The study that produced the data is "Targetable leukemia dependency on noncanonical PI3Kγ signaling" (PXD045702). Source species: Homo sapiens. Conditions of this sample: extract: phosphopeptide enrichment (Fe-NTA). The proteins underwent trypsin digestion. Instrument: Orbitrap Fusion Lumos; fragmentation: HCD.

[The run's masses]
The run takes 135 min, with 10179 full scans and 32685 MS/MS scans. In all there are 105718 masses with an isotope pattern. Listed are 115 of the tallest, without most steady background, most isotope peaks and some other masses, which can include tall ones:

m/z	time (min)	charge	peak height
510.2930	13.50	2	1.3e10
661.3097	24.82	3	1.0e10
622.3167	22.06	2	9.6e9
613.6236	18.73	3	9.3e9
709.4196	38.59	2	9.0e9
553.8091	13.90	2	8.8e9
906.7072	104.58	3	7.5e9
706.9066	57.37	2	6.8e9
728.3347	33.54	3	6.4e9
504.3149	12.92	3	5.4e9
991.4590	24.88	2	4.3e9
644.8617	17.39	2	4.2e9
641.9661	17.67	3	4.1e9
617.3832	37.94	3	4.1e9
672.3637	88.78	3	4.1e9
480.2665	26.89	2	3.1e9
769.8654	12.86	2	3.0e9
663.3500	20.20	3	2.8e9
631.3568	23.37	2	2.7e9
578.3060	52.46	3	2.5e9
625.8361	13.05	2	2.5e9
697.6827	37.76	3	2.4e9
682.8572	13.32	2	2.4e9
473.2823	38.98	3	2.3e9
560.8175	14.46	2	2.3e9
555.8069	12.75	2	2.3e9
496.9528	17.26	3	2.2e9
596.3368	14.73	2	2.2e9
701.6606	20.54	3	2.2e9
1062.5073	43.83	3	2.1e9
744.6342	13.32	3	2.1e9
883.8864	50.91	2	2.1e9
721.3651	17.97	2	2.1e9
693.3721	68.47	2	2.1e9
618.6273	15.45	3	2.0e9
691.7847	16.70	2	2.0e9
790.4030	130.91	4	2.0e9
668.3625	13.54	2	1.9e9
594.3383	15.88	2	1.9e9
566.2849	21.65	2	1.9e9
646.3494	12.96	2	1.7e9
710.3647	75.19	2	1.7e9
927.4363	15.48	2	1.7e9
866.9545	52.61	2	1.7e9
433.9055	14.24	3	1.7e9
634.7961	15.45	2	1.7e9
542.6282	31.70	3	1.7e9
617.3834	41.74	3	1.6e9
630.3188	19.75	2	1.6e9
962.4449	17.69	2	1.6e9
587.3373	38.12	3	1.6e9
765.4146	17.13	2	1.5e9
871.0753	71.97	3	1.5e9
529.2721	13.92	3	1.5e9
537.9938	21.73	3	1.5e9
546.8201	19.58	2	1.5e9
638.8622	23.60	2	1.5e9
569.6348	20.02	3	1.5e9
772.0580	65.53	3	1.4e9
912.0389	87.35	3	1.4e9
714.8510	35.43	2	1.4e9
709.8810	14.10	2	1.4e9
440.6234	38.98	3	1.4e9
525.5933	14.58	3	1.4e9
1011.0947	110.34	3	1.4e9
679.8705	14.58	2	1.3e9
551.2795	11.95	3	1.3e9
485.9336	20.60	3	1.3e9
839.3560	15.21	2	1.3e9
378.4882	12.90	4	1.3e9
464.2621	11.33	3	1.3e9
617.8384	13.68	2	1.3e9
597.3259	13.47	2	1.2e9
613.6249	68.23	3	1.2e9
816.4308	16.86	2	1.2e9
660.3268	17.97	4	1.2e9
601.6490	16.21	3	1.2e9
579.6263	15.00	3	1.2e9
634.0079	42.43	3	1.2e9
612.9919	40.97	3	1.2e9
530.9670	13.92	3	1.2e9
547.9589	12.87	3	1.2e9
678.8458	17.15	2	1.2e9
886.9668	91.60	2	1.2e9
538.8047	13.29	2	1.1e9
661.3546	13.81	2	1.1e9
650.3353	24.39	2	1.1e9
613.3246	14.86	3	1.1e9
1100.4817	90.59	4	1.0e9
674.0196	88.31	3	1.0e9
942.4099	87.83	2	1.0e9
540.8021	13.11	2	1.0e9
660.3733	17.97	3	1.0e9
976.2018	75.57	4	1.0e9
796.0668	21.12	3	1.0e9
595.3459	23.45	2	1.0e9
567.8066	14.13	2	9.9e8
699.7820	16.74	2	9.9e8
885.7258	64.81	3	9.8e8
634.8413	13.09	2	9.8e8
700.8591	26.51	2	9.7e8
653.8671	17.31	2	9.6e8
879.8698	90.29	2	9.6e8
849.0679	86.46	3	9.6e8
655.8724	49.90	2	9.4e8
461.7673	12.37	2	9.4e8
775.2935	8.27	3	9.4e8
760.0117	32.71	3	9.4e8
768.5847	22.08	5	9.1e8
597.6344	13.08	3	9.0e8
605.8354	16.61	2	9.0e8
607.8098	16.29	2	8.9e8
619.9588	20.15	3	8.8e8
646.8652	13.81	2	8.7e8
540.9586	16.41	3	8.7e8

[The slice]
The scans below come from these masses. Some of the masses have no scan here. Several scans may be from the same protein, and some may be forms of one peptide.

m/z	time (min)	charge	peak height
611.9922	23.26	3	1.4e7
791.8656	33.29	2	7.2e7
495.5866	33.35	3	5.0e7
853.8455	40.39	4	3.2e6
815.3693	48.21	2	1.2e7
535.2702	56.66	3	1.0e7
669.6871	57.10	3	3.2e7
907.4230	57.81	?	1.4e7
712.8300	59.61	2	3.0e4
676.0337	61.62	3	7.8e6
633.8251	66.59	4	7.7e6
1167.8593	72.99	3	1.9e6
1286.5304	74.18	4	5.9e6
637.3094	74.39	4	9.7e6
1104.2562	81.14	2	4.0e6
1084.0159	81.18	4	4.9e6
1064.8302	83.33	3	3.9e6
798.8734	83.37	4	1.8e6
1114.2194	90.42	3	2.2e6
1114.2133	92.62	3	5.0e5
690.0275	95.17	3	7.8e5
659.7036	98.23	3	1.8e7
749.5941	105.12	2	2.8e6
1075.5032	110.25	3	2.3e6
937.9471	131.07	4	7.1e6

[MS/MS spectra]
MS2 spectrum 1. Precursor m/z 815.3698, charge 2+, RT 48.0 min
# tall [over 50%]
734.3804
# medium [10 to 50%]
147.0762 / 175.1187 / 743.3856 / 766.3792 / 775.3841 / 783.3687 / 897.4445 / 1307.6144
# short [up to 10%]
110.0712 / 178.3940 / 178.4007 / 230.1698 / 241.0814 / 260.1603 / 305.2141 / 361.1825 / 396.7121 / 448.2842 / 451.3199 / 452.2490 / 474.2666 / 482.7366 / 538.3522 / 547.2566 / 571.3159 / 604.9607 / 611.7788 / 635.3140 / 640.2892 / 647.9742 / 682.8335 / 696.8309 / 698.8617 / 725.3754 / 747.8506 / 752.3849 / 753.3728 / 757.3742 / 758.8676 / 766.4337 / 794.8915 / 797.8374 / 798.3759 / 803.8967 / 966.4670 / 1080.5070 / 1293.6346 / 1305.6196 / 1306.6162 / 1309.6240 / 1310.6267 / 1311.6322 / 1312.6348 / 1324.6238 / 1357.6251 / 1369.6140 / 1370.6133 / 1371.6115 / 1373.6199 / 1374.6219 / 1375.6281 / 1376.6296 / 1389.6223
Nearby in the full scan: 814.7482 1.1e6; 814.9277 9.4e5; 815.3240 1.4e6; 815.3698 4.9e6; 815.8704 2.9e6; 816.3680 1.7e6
Assignments: y1 at 175.1187; intact tag at 305.2141; y3 at 361.1825; b1 at 452.2490; y4 at 474.2666; b3-H3PO4 at 635.3140; y6 at 734.3804; parent-H3PO4 2+ at 766.3792; parent-CH4SO 2+ at 783.3687; b4-H3PO4 at 798.3759; y7 at 897.4445; y8-H3PO4 at 966.4670; y9-H3PO4 at 1080.5070
Ranked matches:
  [+304.2071]-M[+15.9949]NS[+79.9663]YPYLADR (99%)
Source protein: RNA-binding protein 7 (RBM7, Q9Y580)

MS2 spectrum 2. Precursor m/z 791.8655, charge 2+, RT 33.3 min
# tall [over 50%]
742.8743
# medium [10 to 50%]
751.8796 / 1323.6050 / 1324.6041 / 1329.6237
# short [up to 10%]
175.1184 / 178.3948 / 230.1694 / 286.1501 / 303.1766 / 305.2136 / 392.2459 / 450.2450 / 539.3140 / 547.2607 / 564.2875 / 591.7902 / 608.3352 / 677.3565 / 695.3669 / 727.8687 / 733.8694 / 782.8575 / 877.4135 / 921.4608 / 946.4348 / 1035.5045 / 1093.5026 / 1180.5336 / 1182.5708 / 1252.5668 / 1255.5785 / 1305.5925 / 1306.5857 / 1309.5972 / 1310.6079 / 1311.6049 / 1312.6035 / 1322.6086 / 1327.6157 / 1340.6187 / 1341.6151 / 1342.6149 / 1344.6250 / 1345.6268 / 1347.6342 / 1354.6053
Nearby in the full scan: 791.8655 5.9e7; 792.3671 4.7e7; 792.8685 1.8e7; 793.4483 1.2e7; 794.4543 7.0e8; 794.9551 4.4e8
Assignments: y1 at 175.1184; y2-NH3 at 286.1501; y2 at 303.1766; intact tag at 305.2136; b1 at 392.2459; y3 at 450.2450; b2 at 539.3140; y4-NH3 at 547.2607; y4 at 564.2875; b3-H3PO4 at 608.3352; b4-H3PO4 at 695.3669; parent-H3PO4 2+ at 742.8743; parent-H2O 2+ at 782.8575; y7 at 877.4135; b6-H3PO4 at 921.4608; y8-H3PO4 at 946.4348; b7-H3PO4 at 1035.5045; y9-H3PO4 at 1093.5026; b8-H3PO4 at 1182.5708
Ranked matches:
  [+304.2071]-SFS[+79.9663]SPENFQR (98%)
Source protein: RNA-binding protein 7 (RBM7, Q9Y580)

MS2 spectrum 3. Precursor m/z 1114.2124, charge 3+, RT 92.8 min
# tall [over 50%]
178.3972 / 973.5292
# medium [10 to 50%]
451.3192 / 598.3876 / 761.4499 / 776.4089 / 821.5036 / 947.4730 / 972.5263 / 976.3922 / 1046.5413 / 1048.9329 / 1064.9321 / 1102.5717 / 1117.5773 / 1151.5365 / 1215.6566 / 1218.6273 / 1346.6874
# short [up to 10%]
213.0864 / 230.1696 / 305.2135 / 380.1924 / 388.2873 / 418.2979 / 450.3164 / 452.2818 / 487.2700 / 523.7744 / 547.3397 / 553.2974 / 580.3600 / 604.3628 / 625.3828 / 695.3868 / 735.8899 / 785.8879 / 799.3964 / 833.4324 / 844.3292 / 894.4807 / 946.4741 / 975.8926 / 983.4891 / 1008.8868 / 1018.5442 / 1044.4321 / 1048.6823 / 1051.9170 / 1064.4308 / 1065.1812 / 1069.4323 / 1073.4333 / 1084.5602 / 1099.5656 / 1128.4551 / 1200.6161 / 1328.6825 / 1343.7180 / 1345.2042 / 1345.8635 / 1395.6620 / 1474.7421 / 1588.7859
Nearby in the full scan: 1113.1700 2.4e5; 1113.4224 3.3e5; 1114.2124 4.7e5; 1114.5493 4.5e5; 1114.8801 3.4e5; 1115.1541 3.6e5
Assignments: PD internal at 213.0864; intact tag at 305.2135; b1 at 418.2979; y1 at 451.3192; y5 2+ at 487.2700; b2 at 547.3397; y2 at 598.3876; b3 at 604.3628; y3 at 761.4499; b5 at 776.4089; b6 at 833.4324; b7 at 947.4730; y5 at 973.5292; a8 at 1018.5442; b8 at 1046.5413; y6-H2O at 1084.5602; b9-H2O at 1099.5656; y6 at 1102.5717; b9 at 1117.5773; b10-H3PO4 at 1200.6161; y7 at 1215.6566; b11-H3PO4 at 1328.6825; y8 at 1343.7180
Ranked matches:
  [+304.2071]-IEGGN[+0.9840]GNVAT[+79.9663]QQNSLEQLEPDYFK[+304.2071] (90%)
Source protein: Receptor-binding cancer antigen expressed on SiSo cells (EBAG9, O00559)

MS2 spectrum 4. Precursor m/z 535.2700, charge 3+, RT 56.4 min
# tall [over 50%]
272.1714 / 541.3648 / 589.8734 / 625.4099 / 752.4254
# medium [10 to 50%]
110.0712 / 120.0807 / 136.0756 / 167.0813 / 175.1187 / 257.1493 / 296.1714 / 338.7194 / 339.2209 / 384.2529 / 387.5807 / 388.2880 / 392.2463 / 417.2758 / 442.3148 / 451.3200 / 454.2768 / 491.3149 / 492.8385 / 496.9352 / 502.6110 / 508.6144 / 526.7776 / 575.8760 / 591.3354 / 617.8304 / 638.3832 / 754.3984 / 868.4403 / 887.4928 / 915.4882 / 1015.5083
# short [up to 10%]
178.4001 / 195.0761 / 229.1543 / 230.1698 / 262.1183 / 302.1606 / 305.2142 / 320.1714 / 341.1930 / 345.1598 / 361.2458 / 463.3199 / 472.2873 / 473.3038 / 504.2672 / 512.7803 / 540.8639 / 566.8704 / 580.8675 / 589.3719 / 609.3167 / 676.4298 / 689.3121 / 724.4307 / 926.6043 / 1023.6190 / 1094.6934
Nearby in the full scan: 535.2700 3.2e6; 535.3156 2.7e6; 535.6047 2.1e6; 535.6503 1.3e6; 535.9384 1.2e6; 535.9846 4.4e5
Assignments: imm H at 110.0712; imm F at 120.0807; imm Y at 136.0756; y1 at 175.1187; FN internal at 262.1183; y2 at 272.1714; y5-H3PO4 2+ at 296.1714; intact tag at 305.2142; y3-H3PO4 at 341.1930; y5 2+ at 345.1598; b1 at 392.2463; y4-H3PO4 at 454.2768; a2 at 463.3199; b2-H2O at 473.3038; b2 at 491.3149; parent-H3PO4 3+ at 502.6110; b6 2+ at 526.7776; y5-H3PO4 at 591.3354; b8-H3PO4 2+ at 617.8304; b3 at 638.3832; y5 at 689.3121; a4 at 724.4307; b4 at 752.4254; y6-H3PO4 at 754.3984; y7-H3PO4 at 868.4403; a5 at 887.4928; b5 at 915.4882; y8-H3PO4 at 1015.5083
Ranked matches:
  [+304.2071]-SVFNYHLS[+79.9663]PR (99%)
Source protein: ETS translocation variant 3 (ETV3, P41162)

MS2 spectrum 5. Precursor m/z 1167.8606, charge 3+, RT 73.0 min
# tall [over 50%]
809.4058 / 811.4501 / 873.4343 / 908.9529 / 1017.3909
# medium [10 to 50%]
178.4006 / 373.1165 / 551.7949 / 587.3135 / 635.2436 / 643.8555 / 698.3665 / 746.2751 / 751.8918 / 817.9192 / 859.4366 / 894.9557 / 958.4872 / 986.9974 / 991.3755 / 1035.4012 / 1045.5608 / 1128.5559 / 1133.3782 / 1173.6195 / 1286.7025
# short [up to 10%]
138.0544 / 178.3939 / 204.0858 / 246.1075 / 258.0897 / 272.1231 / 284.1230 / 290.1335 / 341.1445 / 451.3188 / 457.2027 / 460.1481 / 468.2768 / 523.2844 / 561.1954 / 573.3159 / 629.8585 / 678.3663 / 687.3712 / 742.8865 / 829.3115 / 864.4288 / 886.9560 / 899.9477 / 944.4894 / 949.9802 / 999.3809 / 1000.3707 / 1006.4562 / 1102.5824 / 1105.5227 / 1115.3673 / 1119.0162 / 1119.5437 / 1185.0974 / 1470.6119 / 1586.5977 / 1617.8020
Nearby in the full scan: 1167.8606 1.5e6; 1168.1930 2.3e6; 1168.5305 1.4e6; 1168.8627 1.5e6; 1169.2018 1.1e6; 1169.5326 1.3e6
Assignments: STG internal at 246.1075; PC[+57.0215] internal at 258.0897; PAD internal at 284.1230; y3-H3PO4 at 290.1335; GPAD internal at 341.1445; PC[+57.0215]D internal at 373.1165; PC[+57.0215]DS internal at 460.1481; b1 at 468.2768; b6 2+ at 523.2844; b7 2+ at 551.7949; PC[+57.0215]DST internal at 561.1954; b8 2+ at 587.3135; b9 2+ at 643.8555; b10-H2O 2+ at 678.3663; b10 2+ at 687.3712; b3 at 698.3665; b11-H2O 2+ at 742.8865; b11 2+ at 751.8918; b12 2+ at 809.4058; b4 at 811.4501; b13-H2O 2+ at 864.4288; b13 2+ at 873.4343; b14-H2O 2+ at 899.9477; b14 2+ at 908.9529; b15-NH3 2+ at 949.9802; b15 2+ at 958.4872; b16 2+ at 986.9974; y10-H3PO4 at 1035.4012; b6 at 1045.5608; b7 at 1102.5824; y10-H2O at 1115.3673; b19-H2O 2+ at 1119.5437; b19 2+ at 1128.5559; y10 at 1133.3782; b8 at 1173.6195; b20 2+ at 1185.0974; b9 at 1286.7025; y15 at 1586.5977; b12 at 1617.8020
Ranked matches:
  [+304.2071]-YTELPHGAISEDQAVGPADIPC[+57.0215]DSTGQTS[+79.9663]T (35%)
  [+304.2071]-YTELPHGAISEDQAVGPADIPC[+57.0215]DS[+79.9663]TGQTST (30%)
  [+304.2071]-YTELPHGAISEDQAVGPADIPC[+57.0215]DSTGQT[+79.9663]ST (15%)
  [+304.2071]-YTELPHGAISEDQAVGPADIPC[+57.0215]DST[+79.9663]GQTST (10%)
Source protein: dCTP pyrophosphatase 1 (DCTPP1, Q9H773)

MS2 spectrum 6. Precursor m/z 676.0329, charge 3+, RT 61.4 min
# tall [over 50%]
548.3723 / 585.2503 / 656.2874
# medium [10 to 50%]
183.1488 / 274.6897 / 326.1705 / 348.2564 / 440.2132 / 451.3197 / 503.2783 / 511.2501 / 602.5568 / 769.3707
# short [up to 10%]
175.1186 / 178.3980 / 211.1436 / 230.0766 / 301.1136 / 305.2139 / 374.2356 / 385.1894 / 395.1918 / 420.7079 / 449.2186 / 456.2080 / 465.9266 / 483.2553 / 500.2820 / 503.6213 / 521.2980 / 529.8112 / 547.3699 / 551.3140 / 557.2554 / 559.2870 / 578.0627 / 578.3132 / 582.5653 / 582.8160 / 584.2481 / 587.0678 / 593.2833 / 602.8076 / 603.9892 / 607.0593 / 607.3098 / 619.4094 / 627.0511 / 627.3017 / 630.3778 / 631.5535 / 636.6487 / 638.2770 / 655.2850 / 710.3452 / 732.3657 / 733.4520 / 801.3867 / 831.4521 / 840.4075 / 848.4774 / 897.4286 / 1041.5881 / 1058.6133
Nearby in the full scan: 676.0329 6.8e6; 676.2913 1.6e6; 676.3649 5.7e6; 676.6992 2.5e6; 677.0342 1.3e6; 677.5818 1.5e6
Assignments: PL-CO internal at 183.1488; PL internal at 211.1436; DN internal at 230.0766; y2 2+ at 274.6897; DNA internal at 301.1136; intact tag at 305.2139; PLD internal at 326.1705; PLDN internal at 440.2132; y1 at 451.3197; b1 at 456.2080; PLDNA internal at 511.2501; y7-NH3 2+ at 521.2980; y7 2+ at 529.8112; y2 at 548.3723; a2 at 557.2554; b2 at 585.2503; y3 at 619.4094; b3-H2O at 638.2770; b3 at 656.2874; y4 at 733.4520; b4 at 769.3707; y5-NH3 at 831.4521; b5 at 840.4075; y5 at 848.4774; b6 at 897.4286; y7-NH3 at 1041.5881; y7 at 1058.6133
Ranked matches:
  [+304.2071]-C[+47.9847]EALAGAPLDNAPK[+304.2071] (90%)
Source protein: Large ribosomal subunit protein bL12m (MRPL12, P52815)

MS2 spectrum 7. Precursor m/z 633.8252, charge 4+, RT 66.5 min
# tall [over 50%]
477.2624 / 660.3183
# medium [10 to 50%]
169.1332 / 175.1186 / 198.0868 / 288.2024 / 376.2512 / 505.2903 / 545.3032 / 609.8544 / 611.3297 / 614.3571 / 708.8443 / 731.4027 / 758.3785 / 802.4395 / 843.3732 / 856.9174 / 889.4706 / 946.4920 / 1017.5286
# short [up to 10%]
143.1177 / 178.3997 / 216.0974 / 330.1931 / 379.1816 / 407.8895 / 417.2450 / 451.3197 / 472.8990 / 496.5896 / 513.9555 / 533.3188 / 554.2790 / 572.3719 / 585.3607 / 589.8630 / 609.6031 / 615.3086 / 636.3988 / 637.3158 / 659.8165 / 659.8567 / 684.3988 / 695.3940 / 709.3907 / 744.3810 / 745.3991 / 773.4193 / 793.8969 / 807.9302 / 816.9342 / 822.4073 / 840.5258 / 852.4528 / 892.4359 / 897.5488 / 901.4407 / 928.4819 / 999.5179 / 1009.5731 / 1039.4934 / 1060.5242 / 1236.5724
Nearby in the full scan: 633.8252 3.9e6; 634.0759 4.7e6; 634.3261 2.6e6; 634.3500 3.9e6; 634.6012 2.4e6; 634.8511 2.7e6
Assignments: y1 at 175.1186; SQ-H2O internal at 198.0868; SQ internal at 216.0974; y2 at 288.2024; y3 at 417.2450; b2 at 477.2624; b7-H3PO4 2+ at 505.2903; y4 at 545.3032; b7 2+ at 554.2790; b9-H3PO4 2+ at 611.3297; y5-NH3 at 615.3086; b10-H3PO4 2+ at 659.8567; b9 2+ at 660.3183; b10 2+ at 708.8443; b11-H3PO4 2+ at 709.3907; y6 at 731.4027; b11 2+ at 758.3785; b13-H3PO4 2+ at 773.4193; b12 2+ at 793.8969; y7 at 802.4395; b14-H3PO4 2+ at 816.9342; b13 2+ at 822.4073; b15-H3PO4 2+ at 852.4528; b14-H2O 2+ at 856.9174; y8 at 889.4706; b15-H2O 2+ at 892.4359; b15 2+ at 901.4407; y9-H2O at 928.4819; y9 at 946.4920; y10-H2O at 999.5179; b7-H3PO4 at 1009.5731; y10 at 1017.5286
Ranked matches:
  [+304.2071]-GDPPRLS[+79.9663]PDPVAGSAVSQELR (99%)
Source protein: Telomerase Cajal body protein 1 (WRAP53, Q9BUR4)

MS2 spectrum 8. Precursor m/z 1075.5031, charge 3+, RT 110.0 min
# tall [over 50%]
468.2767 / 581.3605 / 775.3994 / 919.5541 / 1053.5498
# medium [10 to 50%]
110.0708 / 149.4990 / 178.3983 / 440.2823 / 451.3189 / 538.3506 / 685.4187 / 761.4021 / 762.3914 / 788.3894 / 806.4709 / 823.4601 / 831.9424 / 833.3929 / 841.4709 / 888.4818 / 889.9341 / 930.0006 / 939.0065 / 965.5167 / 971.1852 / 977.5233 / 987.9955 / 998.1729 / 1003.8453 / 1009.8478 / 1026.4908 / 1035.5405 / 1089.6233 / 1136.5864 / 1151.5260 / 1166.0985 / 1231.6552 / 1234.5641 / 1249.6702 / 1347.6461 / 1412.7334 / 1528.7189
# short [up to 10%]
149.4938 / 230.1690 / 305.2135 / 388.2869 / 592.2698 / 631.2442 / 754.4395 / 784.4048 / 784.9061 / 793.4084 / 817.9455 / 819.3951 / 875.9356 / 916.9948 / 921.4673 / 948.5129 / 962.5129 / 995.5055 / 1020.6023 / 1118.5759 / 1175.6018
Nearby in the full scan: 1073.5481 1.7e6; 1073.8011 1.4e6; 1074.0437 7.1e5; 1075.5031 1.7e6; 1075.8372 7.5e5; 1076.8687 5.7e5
Assignments: no ion series assigned
Ranked matches: unidentified

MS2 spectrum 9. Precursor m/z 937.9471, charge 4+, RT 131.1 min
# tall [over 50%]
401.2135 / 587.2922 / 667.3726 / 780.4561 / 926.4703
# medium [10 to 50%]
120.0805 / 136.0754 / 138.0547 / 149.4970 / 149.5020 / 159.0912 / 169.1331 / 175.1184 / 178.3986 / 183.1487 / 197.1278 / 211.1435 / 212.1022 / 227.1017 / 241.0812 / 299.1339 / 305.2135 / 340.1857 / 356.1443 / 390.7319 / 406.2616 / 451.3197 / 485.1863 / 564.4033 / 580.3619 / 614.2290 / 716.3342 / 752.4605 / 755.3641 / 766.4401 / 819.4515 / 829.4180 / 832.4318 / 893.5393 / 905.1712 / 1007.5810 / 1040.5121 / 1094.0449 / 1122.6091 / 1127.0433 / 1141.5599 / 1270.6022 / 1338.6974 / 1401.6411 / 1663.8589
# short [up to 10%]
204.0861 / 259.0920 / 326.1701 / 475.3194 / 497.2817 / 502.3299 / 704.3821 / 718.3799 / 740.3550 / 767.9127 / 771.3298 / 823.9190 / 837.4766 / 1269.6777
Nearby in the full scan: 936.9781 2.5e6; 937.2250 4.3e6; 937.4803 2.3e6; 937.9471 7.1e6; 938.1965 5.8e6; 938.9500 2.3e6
Assignments: imm F at 120.0805; imm W at 159.0912; PV-CO internal at 169.1331; y1 at 175.1184; PL-CO internal at 183.1487; PV internal at 197.1278; PL internal at 211.1435; PN internal at 212.1022; EP internal at 227.1017; PNS internal at 299.1339; intact tag at 305.2135; PVE internal at 326.1701; PLE internal at 340.1857; y3 at 401.2135; b1 at 406.2616; y4 at 587.2922; b3 at 667.3726; y5 at 716.3342; a4 at 752.4605; b4 at 780.4561; y6 at 829.4180; b5 at 893.5393; y7 at 926.4703; b6 at 1007.5810; y8 at 1040.5121; b7 at 1122.6091; y9 at 1141.5599; b8 at 1269.6777; y10 at 1270.6022; b9-H3PO4 at 1338.6974; y11 at 1401.6411; b12-H3PO4 at 1663.8589
Ranked matches:
  [+304.2071]-TFNILNDFS[+79.9663]PVEPNSSSLMETNPLEWPER with an M+1 precursor (98%)
Source protein: Mdm2-binding protein (MTBP, Q96DY7)

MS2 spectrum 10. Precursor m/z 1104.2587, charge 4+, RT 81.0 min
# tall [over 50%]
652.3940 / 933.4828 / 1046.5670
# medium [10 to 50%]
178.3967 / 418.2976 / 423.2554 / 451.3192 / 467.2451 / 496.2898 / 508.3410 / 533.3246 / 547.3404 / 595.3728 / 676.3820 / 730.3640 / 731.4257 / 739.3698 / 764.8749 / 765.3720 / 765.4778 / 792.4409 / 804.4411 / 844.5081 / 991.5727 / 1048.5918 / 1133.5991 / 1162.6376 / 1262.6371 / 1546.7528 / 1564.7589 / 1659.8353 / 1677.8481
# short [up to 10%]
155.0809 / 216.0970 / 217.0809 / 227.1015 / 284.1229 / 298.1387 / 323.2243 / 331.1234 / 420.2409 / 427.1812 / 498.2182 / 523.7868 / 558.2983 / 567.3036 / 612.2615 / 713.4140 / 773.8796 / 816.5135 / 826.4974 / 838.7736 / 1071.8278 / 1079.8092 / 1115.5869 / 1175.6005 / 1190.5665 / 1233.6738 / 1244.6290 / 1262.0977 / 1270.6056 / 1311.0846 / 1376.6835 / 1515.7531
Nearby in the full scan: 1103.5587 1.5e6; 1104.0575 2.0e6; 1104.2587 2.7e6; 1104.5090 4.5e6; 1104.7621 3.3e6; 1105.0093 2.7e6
Assignments: GP internal at 155.0809; NT internal at 216.0970; SE internal at 217.0809; PE internal at 227.1015; GPE internal at 284.1229; PAE internal at 298.1387; SEN internal at 331.1234; b1 at 418.2976; PAEE internal at 427.1812; y1 at 451.3192; y7 2+ at 496.2898; PAEEA internal at 498.2182; y2 at 508.3410; b2 at 547.3404; y3 at 595.3728; PAEEAN internal at 612.2615; y4 at 652.3940; b3 at 676.3820; y5 at 765.4778; b4 at 804.4411; b5 at 933.4828; y7 at 991.5727; b6 at 1046.5670; y8 at 1048.5918; b7-H2O at 1115.5869; b7 at 1133.5991; y9 at 1162.6376; y10 at 1233.6738; b8-H2O at 1244.6290; b8 at 1262.6371; b9 at 1376.6835; b11-H2O at 1546.7528; b11 at 1564.7589; b12-H2O at 1659.8353; b12 at 1677.8481
Ranked matches:
  [+304.2071]-IEEQELSENTSLPAEEANGS[+79.9663]LS[+79.9663]EEEANGPELGSGK[+304.2071] with an M+1 precursor (65%)
  [+304.2071]-IEEQELSENTS[+79.9663]LPAEEANGS[+79.9663]LSEEEANGPELGSGK[+304.2071] with an M+1 precursor (10%)
  [+304.2071]-IEEQELSENTSLPAEEAN[+0.9840]GS[+79.9663]LS[+79.9663]EEEANGPELGSGK[+304.2071] (10%)
  [+304.2071]-IEEQELSENTS[+79.9663]LPAEEANGSLS[+79.9663]EEEANGPELGSGK[+304.2071] with an M+1 precursor (5%)
Source protein: Telomerase Cajal body protein 1 (WRAP53, Q9BUR4)

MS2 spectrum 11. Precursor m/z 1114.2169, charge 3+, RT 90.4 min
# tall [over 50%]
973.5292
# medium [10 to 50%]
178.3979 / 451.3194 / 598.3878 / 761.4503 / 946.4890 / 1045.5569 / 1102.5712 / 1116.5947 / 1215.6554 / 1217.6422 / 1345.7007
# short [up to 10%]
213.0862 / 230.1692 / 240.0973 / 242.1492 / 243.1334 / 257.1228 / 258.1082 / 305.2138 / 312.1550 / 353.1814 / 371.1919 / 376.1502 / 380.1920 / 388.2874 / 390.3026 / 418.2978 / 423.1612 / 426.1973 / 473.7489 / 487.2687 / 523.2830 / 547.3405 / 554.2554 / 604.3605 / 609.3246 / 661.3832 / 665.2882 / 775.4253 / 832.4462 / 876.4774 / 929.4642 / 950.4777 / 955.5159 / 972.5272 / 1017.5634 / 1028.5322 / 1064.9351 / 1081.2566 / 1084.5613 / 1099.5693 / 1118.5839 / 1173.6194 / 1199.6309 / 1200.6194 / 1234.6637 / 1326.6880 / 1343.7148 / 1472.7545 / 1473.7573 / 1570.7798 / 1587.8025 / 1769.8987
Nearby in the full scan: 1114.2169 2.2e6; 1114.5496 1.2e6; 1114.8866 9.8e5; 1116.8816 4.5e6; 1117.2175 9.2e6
Assignments: PD internal at 213.0862; EQ-H2O internal at 240.0973; QL internal at 242.1492; LE internal at 243.1334; QQ internal at 257.1228; EQ internal at 258.1082; intact tag at 305.2138; LEQ-H2O internal at 353.1814; LEQ internal at 371.1919; PDY internal at 376.1502; a1 at 390.3026; b1 at 418.2978; y1 at 451.3194; y5 2+ at 487.2687; b2 at 547.3405; y2 at 598.3878; b3 at 604.3605; b4 at 661.3832; y3 at 761.4503; b5 at 775.4253; b6 at 832.4462; y4 at 876.4774; b7-NH3 at 929.4642; b7 at 946.4890; y5-H2O at 955.5159; y5 at 973.5292; a8 at 1017.5634; b8-NH3 at 1028.5322; b8 at 1045.5569; y6-H2O at 1084.5613; b9-NH3 at 1099.5693; y6 at 1102.5712; b9 at 1116.5947; b10-H2O at 1199.6309; b10-NH3 at 1200.6194; y7 at 1215.6554; b10 at 1217.6422; y8-NH3 at 1326.6880; y8 at 1343.7148; b11 at 1345.7007; y9 at 1472.7545; b12 at 1473.7573; b13-NH3 at 1570.7798; b13 at 1587.8025; b15-H3PO4 at 1769.8987
Ranked matches:
  [+304.2071]-IEGGNGNVATQQNS[+79.9663]LEQLEPDYFK[+304.2071] with an M+1 precursor (95%)
Source protein: Receptor-binding cancer antigen expressed on SiSo cells (EBAG9, O00559)

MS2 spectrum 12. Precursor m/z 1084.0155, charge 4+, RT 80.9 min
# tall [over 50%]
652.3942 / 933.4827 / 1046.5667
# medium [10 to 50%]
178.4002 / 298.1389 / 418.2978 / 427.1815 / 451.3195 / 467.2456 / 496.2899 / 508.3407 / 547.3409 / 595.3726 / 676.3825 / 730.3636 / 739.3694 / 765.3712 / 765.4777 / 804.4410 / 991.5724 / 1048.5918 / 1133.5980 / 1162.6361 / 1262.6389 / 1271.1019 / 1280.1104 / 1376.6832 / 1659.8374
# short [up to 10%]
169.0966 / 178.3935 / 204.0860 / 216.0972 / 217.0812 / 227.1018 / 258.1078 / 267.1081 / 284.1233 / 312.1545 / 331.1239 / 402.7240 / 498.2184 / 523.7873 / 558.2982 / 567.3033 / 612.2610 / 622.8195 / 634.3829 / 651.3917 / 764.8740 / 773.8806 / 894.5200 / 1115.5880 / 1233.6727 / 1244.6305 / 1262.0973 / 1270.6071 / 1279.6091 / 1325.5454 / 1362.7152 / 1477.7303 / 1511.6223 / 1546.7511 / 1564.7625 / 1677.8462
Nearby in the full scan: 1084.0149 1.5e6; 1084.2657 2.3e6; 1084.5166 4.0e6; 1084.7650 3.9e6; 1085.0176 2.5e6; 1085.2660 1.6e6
Assignments: PA internal at 169.0966; NT internal at 216.0972; SE internal at 217.0812; PE internal at 227.1018; EQ internal at 258.1078; GPE internal at 284.1233; PAE internal at 298.1389; SEN internal at 331.1239; b1 at 418.2978; PAEE internal at 427.1815; y1 at 451.3195; y7 2+ at 496.2899; PAEEA internal at 498.2184; y2 at 508.3407; b2 at 547.3409; y3 at 595.3726; PAEEAN internal at 612.2610; y4-H2O at 634.3829; y4 at 652.3942; b3 at 676.3825; y5 at 765.4777; b4 at 804.4410; y6 at 894.5200; b5 at 933.4827; y7 at 991.5724; b6 at 1046.5667; y8 at 1048.5918; b7-H2O at 1115.5880; b7 at 1133.5980; y9 at 1162.6361; y10 at 1233.6727; b8-H2O at 1244.6305; b8 at 1262.6389; y23-H3PO4 2+ at 1279.6091; y23-H3PO4 2+ isotope at 1280.1104; y11 at 1362.7152; b9 at 1376.6832; b10 at 1477.7303; b11-H2O at 1546.7511; b11 at 1564.7625; b12-H2O at 1659.8374; b12 at 1677.8462
Ranked matches:
  [+304.2071]-IEEQELSENTSLPAEEANGS[+79.9663]LSEEEANGPELGSGK[+304.2071] (50%)
  [+304.2071]-IEEQELSENTSLPAEEANGSLS[+79.9663]EEEANGPELGSGK[+304.2071] (45%)
Source protein: Telomerase Cajal body protein 1 (WRAP53, Q9BUR4)

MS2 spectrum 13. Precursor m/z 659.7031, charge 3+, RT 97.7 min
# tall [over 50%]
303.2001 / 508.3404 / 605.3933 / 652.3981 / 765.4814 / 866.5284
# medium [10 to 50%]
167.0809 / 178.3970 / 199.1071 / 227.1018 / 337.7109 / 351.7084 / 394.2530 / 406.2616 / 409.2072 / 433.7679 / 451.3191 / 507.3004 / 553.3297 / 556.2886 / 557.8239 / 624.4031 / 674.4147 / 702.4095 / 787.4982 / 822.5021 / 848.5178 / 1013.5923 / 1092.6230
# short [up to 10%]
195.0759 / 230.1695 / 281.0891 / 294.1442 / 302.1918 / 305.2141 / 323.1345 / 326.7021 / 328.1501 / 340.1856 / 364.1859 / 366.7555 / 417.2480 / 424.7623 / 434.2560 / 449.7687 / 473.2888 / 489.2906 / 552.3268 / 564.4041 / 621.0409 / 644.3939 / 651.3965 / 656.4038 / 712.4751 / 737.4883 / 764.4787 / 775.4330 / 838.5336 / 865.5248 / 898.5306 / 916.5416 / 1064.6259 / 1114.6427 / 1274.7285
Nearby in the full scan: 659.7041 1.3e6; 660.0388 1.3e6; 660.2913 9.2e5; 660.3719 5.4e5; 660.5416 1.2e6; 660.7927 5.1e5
Assignments: TP internal at 199.1071; PE internal at 227.1018; LS[+79.9663] internal at 281.0891; y3 2+ at 303.2001; intact tag at 305.2141; TPE internal at 328.1501; y4-H3PO4 2+ at 337.7109; PEL internal at 340.1856; y5-H3PO4 2+ at 394.2530; b1 at 406.2616; y1 at 451.3191; y7-H3PO4 2+ at 507.3004; y2 at 508.3404; b2 at 553.3297; y7 2+ at 556.2886; y8-H3PO4 2+ at 557.8239; y3 at 605.3933; a3 at 624.4031; b3 at 652.3981; y4-H3PO4 at 674.4147; a4 at 737.4883; b4 at 765.4814; y5-H3PO4 at 787.4982; a5 at 838.5336; b5-H2O at 848.5178; b5 at 866.5284; y6-H3PO4 at 916.5416; y7-H3PO4 at 1013.5923; a7 at 1064.6259; b7 at 1092.6230; y8-H3PO4 at 1114.6427; b9-H3PO4 at 1274.7285
Ranked matches:
  [+304.2071]-TFVLTPELS[+79.9663]PGK[+304.2071] (99%)
Source protein: Mdm2-binding protein (MTBP, Q96DY7)

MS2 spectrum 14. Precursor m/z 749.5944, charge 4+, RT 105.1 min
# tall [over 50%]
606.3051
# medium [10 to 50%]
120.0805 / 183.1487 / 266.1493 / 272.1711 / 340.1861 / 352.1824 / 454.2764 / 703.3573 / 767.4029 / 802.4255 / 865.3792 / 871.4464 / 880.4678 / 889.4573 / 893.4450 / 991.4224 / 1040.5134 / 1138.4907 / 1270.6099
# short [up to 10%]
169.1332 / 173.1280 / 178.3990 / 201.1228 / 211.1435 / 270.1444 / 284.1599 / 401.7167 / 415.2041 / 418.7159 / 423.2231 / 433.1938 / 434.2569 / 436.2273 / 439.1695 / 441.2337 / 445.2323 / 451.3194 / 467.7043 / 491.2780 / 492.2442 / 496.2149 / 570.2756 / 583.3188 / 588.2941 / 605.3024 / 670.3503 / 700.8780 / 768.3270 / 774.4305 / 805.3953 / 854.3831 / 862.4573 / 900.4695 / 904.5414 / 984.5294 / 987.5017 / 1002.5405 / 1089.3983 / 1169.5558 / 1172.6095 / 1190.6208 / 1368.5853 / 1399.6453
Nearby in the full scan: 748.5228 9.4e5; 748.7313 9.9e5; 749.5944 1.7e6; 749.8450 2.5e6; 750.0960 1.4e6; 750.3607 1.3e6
Assignments: imm F at 120.0805; SL-CO internal at 173.1280; PL-CO internal at 183.1487; SL internal at 201.1228; PL internal at 211.1435; PVS-H2O internal at 266.1493; y2 at 272.1711; PVS internal at 284.1599; PLE internal at 340.1861; y7 2+ at 433.1938; b1 at 434.2569; y3 at 439.1695; TPLE internal at 441.2337; y4-H3PO4 at 454.2764; y8-H3PO4 2+ at 467.7043; b2 at 491.2780; y9-H3PO4 2+ at 496.2149; PLETE internal at 570.2756; y5-H3PO4 at 583.3188; b3-H2O at 588.2941; b3 at 606.3051; y6-H3PO4 at 670.3503; b4 at 703.3573; y7-H3PO4 at 767.4029; y6 at 768.3270; a5 at 774.4305; b5 at 802.4255; y15-H3PO4 2+ at 854.3831; y7 at 865.3792; b6-H2O at 871.4464; b6 at 889.4573; b7-H2O at 984.5294; y9-H3PO4 at 991.4224; b7 at 1002.5405; y9 at 1089.3983; y10-H3PO4 at 1138.4907; b9-H2O at 1172.6095; b9 at 1190.6208; y12-H3PO4 at 1368.5853
Ranked matches:
  [+304.2071]-EGDPVSLSTPLETEFGS[+79.9663]PSELS[+79.9663]PR (99%)
Source protein: Telomerase Cajal body protein 1 (WRAP53, Q9BUR4)

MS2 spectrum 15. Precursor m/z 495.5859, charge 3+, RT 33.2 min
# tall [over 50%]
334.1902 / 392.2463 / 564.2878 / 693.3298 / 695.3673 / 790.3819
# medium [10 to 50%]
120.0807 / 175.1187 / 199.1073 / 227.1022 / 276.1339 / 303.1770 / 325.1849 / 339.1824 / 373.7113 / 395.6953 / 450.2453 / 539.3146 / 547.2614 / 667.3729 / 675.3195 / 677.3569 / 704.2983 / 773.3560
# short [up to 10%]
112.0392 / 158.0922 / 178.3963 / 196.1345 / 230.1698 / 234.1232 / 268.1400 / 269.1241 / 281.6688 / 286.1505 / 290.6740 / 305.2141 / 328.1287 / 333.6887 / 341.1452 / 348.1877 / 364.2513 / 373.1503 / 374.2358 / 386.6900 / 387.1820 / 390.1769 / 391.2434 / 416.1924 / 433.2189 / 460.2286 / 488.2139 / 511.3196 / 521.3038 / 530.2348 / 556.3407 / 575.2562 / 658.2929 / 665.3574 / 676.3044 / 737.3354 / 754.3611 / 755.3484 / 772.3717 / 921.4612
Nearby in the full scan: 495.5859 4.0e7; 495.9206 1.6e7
Assignments: imm F at 120.0807; y1-NH3 at 158.0922; y1 at 175.1187; PE-CO internal at 199.1073; PE internal at 227.1022; FQ internal at 276.1339; y2-NH3 at 286.1505; y2 at 303.1770; intact tag at 305.2141; PEN internal at 341.1452; a1 at 364.2513; y6-H2O 2+ at 386.6900; y6-NH3 2+ at 387.1820; NFQ internal at 390.1769; b1 at 392.2463; y6 2+ at 395.6953; y3-NH3 at 433.2189; y3 at 450.2453; PENF internal at 488.2139; a2 at 511.3196; b2-H2O at 521.3038; b2 at 539.3146; y9 2+ at 547.2614; y4 at 564.2878; a4 at 667.3729; y5-H2O at 675.3195; y5-NH3 at 676.3044; b4-H2O at 677.3569; y5 at 693.3298; b4 at 695.3673; y6-H2O at 772.3717; y6-NH3 at 773.3560; y6 at 790.3819; b6 at 921.4612
Ranked matches:
  [+304.2071]-SFS[-18.0106]SPENFQR (45%)
  [+304.2071]-SFSS[-18.0106]PENFQR (45%)
Source protein: RNA-binding protein 7 (RBM7, Q9Y580)

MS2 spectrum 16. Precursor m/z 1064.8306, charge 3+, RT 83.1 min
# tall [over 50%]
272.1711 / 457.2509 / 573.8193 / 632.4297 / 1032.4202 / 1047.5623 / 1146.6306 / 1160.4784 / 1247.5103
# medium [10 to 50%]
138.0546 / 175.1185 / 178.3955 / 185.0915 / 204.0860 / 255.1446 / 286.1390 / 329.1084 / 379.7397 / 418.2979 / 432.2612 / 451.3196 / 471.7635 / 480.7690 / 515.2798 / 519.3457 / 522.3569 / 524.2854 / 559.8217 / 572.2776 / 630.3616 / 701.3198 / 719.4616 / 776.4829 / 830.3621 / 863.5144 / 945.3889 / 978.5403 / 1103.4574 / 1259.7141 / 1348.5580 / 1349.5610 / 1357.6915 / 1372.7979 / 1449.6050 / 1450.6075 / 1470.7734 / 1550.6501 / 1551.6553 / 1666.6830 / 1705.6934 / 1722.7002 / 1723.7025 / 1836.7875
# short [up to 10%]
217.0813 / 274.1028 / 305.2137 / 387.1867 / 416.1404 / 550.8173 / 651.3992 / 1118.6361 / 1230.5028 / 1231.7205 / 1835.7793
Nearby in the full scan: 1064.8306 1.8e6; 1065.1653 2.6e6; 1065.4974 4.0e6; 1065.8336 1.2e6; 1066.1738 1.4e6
Assignments: y1 at 175.1185; DT internal at 217.0813; y2-NH3 at 255.1446; y2 at 272.1711; GDT internal at 274.1028; LGD internal at 286.1390; intact tag at 305.2137; LGDT internal at 387.1867; b1 at 418.2979; y4 at 457.2509; b2 at 519.3457; y5 at 572.2776; b3 at 632.4297; y6 at 701.3198; b4 at 719.4616; b5 at 776.4829; y7 at 830.3621; b6 at 863.5144; y8 at 945.3889; b7 at 978.5403; y9 at 1032.4202; b8-H3PO4 at 1047.5623; y10 at 1103.4574; b9-H3PO4 at 1146.6306; y11 at 1160.4784; y12 at 1247.5103; b10-H3PO4 at 1259.7141; y13 at 1348.5580; y13 isotope at 1349.5610; b10 at 1357.6915; b11-H3PO4 at 1372.7979; y14 at 1449.6050; y14 isotope at 1450.6075; b11 at 1470.7734; y15 at 1550.6501; y17 at 1722.7002; y17 isotope at 1723.7025; y18 at 1835.7793; y18 isotope at 1836.7875
Ranked matches:
  [+304.2071]-LTLSGSDS[+79.9663]VILGDTTTSGASDEEDGQPR (98%)
Source protein: Serine incorporator 3 (SERINC3, Q13530)

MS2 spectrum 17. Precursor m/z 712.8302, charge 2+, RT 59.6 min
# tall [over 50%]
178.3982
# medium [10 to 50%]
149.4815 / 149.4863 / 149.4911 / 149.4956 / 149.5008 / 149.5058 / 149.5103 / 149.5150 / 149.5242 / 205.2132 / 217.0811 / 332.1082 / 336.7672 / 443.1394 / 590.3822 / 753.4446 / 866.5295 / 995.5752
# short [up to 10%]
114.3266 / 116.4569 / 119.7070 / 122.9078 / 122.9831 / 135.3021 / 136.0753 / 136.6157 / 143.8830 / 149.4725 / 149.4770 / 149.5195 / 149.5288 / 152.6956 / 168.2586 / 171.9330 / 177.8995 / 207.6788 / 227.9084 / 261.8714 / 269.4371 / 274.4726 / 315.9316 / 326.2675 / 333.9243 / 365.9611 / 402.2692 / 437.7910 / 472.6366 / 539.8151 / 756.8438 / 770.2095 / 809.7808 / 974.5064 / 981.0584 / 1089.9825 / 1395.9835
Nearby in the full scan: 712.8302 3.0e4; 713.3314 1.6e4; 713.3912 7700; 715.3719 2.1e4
Assignments: imm Y at 136.0753; y2-H3PO4 at 217.0811; y3-H3PO4 at 332.1082; b3 at 590.3822; b4 at 753.4446; b5 at 866.5295; b6 at 995.5752
Ranked matches:
  [+304.2071]-VSVYLEDT[+79.9663]D (99%)
Source protein: Myelin protein zero-like protein 2 (MPZL2, O60487)

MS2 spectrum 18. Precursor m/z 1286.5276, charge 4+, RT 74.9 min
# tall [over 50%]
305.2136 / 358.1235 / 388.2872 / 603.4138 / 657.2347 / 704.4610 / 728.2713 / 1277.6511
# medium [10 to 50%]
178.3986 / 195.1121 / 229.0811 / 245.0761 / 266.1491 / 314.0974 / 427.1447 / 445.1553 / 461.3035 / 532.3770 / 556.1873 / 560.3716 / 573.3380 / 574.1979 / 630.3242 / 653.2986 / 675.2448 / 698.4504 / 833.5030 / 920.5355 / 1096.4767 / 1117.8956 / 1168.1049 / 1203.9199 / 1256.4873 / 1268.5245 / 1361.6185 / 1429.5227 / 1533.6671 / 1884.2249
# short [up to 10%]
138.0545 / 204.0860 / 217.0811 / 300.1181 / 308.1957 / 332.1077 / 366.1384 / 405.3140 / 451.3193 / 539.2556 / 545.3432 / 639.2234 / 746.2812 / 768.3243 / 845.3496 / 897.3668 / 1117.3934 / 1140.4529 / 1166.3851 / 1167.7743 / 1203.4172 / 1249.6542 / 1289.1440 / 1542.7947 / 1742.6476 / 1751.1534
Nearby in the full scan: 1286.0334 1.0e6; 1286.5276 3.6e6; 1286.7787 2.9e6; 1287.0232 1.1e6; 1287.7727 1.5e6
Assignments: no ion series assigned
Ranked matches: no reliable match

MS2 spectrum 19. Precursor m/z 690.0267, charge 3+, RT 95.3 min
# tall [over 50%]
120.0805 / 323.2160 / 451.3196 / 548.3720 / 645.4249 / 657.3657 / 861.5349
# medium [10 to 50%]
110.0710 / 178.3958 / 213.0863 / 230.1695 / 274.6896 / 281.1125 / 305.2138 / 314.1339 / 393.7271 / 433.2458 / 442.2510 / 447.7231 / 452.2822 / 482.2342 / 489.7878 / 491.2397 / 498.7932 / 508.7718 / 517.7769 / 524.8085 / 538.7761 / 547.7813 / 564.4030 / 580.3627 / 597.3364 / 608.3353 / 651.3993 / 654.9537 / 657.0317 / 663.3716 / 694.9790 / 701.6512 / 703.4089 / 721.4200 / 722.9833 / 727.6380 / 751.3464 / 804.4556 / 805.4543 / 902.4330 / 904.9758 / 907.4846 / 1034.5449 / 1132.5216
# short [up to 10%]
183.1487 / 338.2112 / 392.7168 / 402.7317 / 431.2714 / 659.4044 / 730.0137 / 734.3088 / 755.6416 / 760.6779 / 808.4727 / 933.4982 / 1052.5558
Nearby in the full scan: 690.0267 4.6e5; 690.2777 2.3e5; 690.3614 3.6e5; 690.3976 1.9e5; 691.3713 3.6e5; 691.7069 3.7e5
Assignments: imm F at 120.0805; y2 2+ at 274.6896; intact tag at 305.2138; y3 2+ at 323.2160; y1 at 451.3196; b1 at 452.2822; y2 at 548.3720; b3-H3PO4 at 608.3353; y3 at 645.4249; parent-H3PO4 3+ at 657.3657; b4-H3PO4 at 721.4200; y4 at 805.4543; b5-H2O at 902.4330; b7-H3PO4 at 1052.5558; b7-H2O at 1132.5216
Ranked matches:
  [+304.2071]-FSS[+79.9663]LTETLC[+57.0215]PPK[+304.2071] (60%)
  [+304.2071]-FS[+79.9663]SLTETLC[+57.0215]PPK[+304.2071] (35%)
Source protein: LysM and putative peptidoglycan-binding domain-containing protein 3 (LYSMD3, Q7Z3D4)

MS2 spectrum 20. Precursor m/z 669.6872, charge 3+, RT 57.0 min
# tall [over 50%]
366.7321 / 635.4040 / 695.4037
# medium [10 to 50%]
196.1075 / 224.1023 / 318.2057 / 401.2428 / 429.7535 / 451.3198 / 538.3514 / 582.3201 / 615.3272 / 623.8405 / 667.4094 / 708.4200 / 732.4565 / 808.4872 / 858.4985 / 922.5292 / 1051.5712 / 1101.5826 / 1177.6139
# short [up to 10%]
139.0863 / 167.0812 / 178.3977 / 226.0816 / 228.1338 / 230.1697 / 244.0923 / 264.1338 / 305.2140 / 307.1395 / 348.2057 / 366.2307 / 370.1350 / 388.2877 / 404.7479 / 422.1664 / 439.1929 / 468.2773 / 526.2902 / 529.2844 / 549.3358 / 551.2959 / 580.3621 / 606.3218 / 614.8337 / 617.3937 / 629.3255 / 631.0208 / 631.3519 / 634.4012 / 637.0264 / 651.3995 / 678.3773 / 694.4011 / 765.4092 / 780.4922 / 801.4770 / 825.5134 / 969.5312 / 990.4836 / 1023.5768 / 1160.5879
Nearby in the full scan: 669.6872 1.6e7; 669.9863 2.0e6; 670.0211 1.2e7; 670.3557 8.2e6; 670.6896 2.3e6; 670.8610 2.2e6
Assignments: NE-H2O internal at 226.0816; NL internal at 228.1338; NE internal at 244.0923; intact tag at 305.2140; y3 2+ at 318.2057; y4 2+ at 366.7321; y5-H3PO4 2+ at 401.2428; y6-H3PO4 2+ at 429.7535; y1 at 451.3198; b1 at 468.2773; y2 at 538.3514; y8-H3PO4 2+ at 551.2959; b2 at 582.3201; y3-H2O at 617.3937; y3 at 635.4040; parent-H3PO4 3+ at 637.0264; a3 at 667.4094; b3-NH3 at 678.3773; b3 at 695.4037; y4 at 732.4565; a4 at 780.4922; y5-H3PO4 at 801.4770; b4 at 808.4872; y6-H3PO4 at 858.4985; b5 at 922.5292; a6 at 1023.5768; b6 at 1051.5712; y8-H3PO4 at 1101.5826; b8-H3PO4 at 1177.6139
Ranked matches:
  [+304.2071]-YNLINEGS[+79.9663]PPSK[+304.2071] (99%)
Source protein: Schlafen family member 13 (SLFN13, Q68D06)

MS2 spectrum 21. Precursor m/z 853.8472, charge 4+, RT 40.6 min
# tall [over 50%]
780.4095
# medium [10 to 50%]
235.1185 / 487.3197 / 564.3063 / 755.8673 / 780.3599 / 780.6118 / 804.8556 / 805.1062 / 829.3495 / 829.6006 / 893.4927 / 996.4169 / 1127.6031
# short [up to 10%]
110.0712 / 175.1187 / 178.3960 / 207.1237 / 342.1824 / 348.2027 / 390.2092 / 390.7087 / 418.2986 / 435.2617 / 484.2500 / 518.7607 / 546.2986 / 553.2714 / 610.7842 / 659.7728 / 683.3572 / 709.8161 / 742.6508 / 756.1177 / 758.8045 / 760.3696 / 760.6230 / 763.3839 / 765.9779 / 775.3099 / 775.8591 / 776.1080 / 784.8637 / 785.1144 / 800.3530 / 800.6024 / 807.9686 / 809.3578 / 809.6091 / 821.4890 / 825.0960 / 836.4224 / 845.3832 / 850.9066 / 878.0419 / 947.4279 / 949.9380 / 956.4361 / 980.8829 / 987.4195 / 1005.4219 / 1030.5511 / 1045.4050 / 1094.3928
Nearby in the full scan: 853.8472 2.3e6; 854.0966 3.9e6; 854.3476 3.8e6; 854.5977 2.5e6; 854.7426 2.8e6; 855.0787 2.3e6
Assignments: imm H at 110.0712; y1 at 175.1187; PH-CO internal at 207.1237; PH internal at 235.1185; y6 2+ at 342.1824; PHL internal at 348.2027; y3 at 390.2092; y7 2+ at 390.7087; b1 at 418.2986; b5-H3PO4 2+ at 435.2617; b5 2+ at 484.2500; b2-H3PO4 at 487.3197; b6-H3PO4 2+ at 518.7607; y5 at 546.2986; y10 2+ at 564.3063; b8-H3PO4 2+ at 659.7728; y6 at 683.3572; y7-NH3 at 763.3839; y7 at 780.4095; parent-H3PO4 4+ at 829.3495; parent-H3PO4 4+ isotope at 829.6006; y15 2+ at 850.9066; y8 at 893.4927; y17-H3PO4 2+ at 949.9380; y9 at 1030.5511; b15-H3PO4 2+ at 1094.3928; y10 at 1127.6031
Ranked matches:
  [+304.2071]-LS[+79.9663]PERS[+79.9663]S[+79.9663]DS[+79.9663]ESNENEPHLPHGVSQR (75%)
  [+304.2071]-LS[+79.9663]PERS[+79.9663]S[+79.9663]DSES[+79.9663]NENEPHLPHGVSQR (20%)
Source protein: Zinc phosphodiesterase ELAC protein 2 (ELAC2, Q9BQ52)

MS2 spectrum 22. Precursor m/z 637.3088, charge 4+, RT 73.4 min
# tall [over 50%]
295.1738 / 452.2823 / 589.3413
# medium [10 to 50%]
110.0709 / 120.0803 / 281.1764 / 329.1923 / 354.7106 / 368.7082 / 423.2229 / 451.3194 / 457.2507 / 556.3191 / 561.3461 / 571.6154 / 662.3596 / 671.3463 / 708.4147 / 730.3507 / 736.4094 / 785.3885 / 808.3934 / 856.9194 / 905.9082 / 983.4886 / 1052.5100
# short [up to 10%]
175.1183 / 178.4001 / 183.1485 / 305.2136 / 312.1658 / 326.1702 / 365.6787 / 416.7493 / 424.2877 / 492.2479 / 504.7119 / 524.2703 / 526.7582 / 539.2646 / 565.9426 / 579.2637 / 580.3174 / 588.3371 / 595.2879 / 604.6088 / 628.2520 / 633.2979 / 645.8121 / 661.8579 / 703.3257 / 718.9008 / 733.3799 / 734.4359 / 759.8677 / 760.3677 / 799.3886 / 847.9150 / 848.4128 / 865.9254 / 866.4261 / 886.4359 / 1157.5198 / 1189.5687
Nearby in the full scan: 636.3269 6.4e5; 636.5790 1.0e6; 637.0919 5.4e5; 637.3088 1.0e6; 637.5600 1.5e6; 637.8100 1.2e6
Assignments: imm H at 110.0709; imm F at 120.0803; y1 at 175.1183; b2 2+ at 295.1738; intact tag at 305.2136; y3-NH3 at 312.1658; PLD internal at 326.1702; y3 at 329.1923; b3 2+ at 368.7082; PPLD internal at 423.2229; a1 at 424.2877; b1 at 452.2823; y4 at 457.2507; y9 2+ at 492.2479; PPLDT internal at 524.2703; y10-H3PO4 2+ at 526.7582; y5 at 556.3191; a2 at 561.3461; b2 at 589.3413; y11-H3PO4 2+ at 595.2879; y12-H3PO4 2+ at 645.8121; y6 at 671.3463; y13-H3PO4 2+ at 703.3257; a3 at 708.4147; b10-H3PO4 2+ at 733.3799; b3 at 736.4094; y14-H3PO4 2+ at 759.8677; y14-H3PO4 2+ isotope at 760.3677; y7 at 785.3885; y15-H3PO4 2+ at 808.3934; y16-H3PO4 2+ at 856.9194; y8 at 886.4359; y16 2+ at 905.9082; y9 at 983.4886; y10-H3PO4 at 1052.5100; y11-H3PO4 at 1189.5687
Ranked matches:
  [+304.2071]-FHFPPLDTHS[+79.9663]PTNDVQPGR (99%)
Source protein: ETS translocation variant 3 (ETV3, P41162)

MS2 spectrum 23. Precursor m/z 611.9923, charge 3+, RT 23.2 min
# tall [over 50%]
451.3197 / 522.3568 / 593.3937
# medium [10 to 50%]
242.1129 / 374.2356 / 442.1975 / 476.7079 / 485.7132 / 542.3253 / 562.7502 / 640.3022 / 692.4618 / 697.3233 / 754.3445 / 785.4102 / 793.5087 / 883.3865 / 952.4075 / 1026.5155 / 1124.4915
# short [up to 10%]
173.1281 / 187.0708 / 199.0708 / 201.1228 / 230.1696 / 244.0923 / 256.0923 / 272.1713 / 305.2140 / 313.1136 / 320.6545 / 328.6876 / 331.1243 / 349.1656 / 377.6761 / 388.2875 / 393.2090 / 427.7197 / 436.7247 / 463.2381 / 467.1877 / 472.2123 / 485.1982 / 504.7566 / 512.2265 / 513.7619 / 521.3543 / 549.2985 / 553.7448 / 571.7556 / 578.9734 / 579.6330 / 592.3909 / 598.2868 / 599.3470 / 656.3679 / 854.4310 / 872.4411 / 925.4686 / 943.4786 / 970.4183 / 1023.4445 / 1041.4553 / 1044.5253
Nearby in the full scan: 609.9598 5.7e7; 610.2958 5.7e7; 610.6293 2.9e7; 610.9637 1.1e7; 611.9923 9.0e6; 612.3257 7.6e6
Assignments: TV-CO internal at 173.1281; GE internal at 187.0708; TV internal at 201.1228; GGE internal at 244.0923; intact tag at 305.2140; GGES internal at 331.1243; y1 at 451.3197; b1 at 472.2123; y2 at 522.3568; b3-H3PO4 at 542.3253; y3 at 593.3937; b4-H3PO4 at 599.3470; b3 at 640.3022; b5-H3PO4 at 656.3679; y4 at 692.4618; b4 at 697.3233; b5 at 754.3445; b6-H3PO4 at 785.4102; y5 at 793.5087; b7-H3PO4 at 872.4411; b6 at 883.3865; b8-H3PO4 at 943.4786; b7-H2O at 952.4075; b7 at 970.4183; b8-H2O at 1023.4445; b8 at 1041.4553; b9-H3PO4 at 1044.5253; b9-H2O at 1124.4915
Ranked matches:
  [+304.2071]-S[+79.9663]PAGGESATVAAK[+304.2071] (99%)
Source protein: N-alpha-acetyltransferase 30 (NAA30, Q147X3)

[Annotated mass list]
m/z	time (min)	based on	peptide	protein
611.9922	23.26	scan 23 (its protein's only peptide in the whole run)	[+304.2071]-S[+79.9663]PAGGESATVAAK[+304.2071]	NAA30 (rests on one peptide)
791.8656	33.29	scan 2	[+304.2071]-SFS[+79.9663]SPENFQR	RBM7
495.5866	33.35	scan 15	[+304.2071]-SFS[-18.0106]SPENFQR (site uncertain)	RBM7
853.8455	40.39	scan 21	[+304.2071]-LS[+79.9663]PERS[+79.9663]S[+79.9663]DS[+79.9663]ESNENEPHLPHGVSQR (site uncertain)	ELAC2
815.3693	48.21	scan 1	[+304.2071]-M[+15.9949]NS[+79.9663]YPYLADR	RBM7
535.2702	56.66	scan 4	[+304.2071]-SVFNYHLS[+79.9663]PR	ETV3
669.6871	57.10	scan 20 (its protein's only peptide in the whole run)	[+304.2071]-YNLINEGS[+79.9663]PPSK[+304.2071]	SLFN13 (rests on one peptide)
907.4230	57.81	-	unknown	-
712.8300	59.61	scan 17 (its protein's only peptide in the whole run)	[+304.2071]-VSVYLEDT[+79.9663]D	MPZL2 (rests on one peptide)
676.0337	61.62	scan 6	[+304.2071]-C[+47.9847]EALAGAPLDNAPK[+304.2071]	MRPL12
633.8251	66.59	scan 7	[+304.2071]-GDPPRLS[+79.9663]PDPVAGSAVSQELR	WRAP53
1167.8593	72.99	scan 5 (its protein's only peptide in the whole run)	[+304.2071]-YTELPHGAISEDQAVGPADIPC[+57.0215]DSTGQTS[+79.9663]T (site uncertain)	DCTPP1 (rests on one peptide)
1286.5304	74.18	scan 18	unknown	-
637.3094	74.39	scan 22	[+304.2071]-FHFPPLDTHS[+79.9663]PTNDVQPGR	ETV3
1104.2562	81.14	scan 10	[+304.2071]-IEEQELSENTSLPAEEANGS[+79.9663]LS[+79.9663]EEEANGPELGSGK[+304.2071] with an M+1 precursor (modification uncertain)	WRAP53
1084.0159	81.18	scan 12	[+304.2071]-IEEQELSENTSLPAEEANGS[+79.9663]LSEEEANGPELGSGK[+304.2071] (site uncertain)	WRAP53
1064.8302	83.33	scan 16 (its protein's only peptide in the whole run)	[+304.2071]-LTLSGSDS[+79.9663]VILGDTTTSGASDEEDGQPR	SERINC3 (rests on one peptide)
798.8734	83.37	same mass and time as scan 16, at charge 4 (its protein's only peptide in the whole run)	[+304.2071]-LTLSGSDS[+79.9663]VILGDTTTSGASDEEDGQPR	SERINC3 (rests on one peptide)
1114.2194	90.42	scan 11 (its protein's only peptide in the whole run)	[+304.2071]-IEGGNGNVATQQNS[+79.9663]LEQLEPDYFK[+304.2071] with an M+1 precursor	EBAG9 (rests on one peptide)
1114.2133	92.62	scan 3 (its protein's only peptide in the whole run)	[+304.2071]-IEGGN[+0.9840]GNVAT[+79.9663]QQNSLEQLEPDYFK[+304.2071]	EBAG9 (rests on one peptide)
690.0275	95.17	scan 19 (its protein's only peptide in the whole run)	[+304.2071]-FSS[+79.9663]LTETLC[+57.0215]PPK[+304.2071] (site uncertain)	LYSMD3 (rests on one peptide)
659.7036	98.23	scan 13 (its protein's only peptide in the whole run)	[+304.2071]-TFVLTPELS[+79.9663]PGK[+304.2071]	MTBP (rests on one peptide)
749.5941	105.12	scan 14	[+304.2071]-EGDPVSLSTPLETEFGS[+79.9663]PSELS[+79.9663]PR	WRAP53
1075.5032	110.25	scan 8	unknown	-
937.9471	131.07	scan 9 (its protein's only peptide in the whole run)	[+304.2071]-TFNILNDFS[+79.9663]PVEPNSSSLMETNPLEWPER with an M+1 precursor	MTBP (rests on one peptide)

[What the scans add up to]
- Scans 1, 2 and 15: 2 peptides of RNA-binding protein 7 (RBM7, Q9Y580). These scans cover residues 134-143 and 202-211 of its 266 residues.
- Scans 4 and 22: 2 peptides of ETS translocation variant 3 (ETV3, P41162). These scans cover residues 150-168 and 308-317 of its 512 residues.
- Scans 7, 10, 12 and 14: 3 peptides of Telomerase Cajal body protein 1 (WRAP53, Q9BUR4). These scans cover residues 48-127 of its 548 residues.
- Scans 9 and 13: 2 peptides of Mdm2-binding protein (MTBP, Q96DY7). These scans cover residues 531-559 and 631-642 of its 904 residues.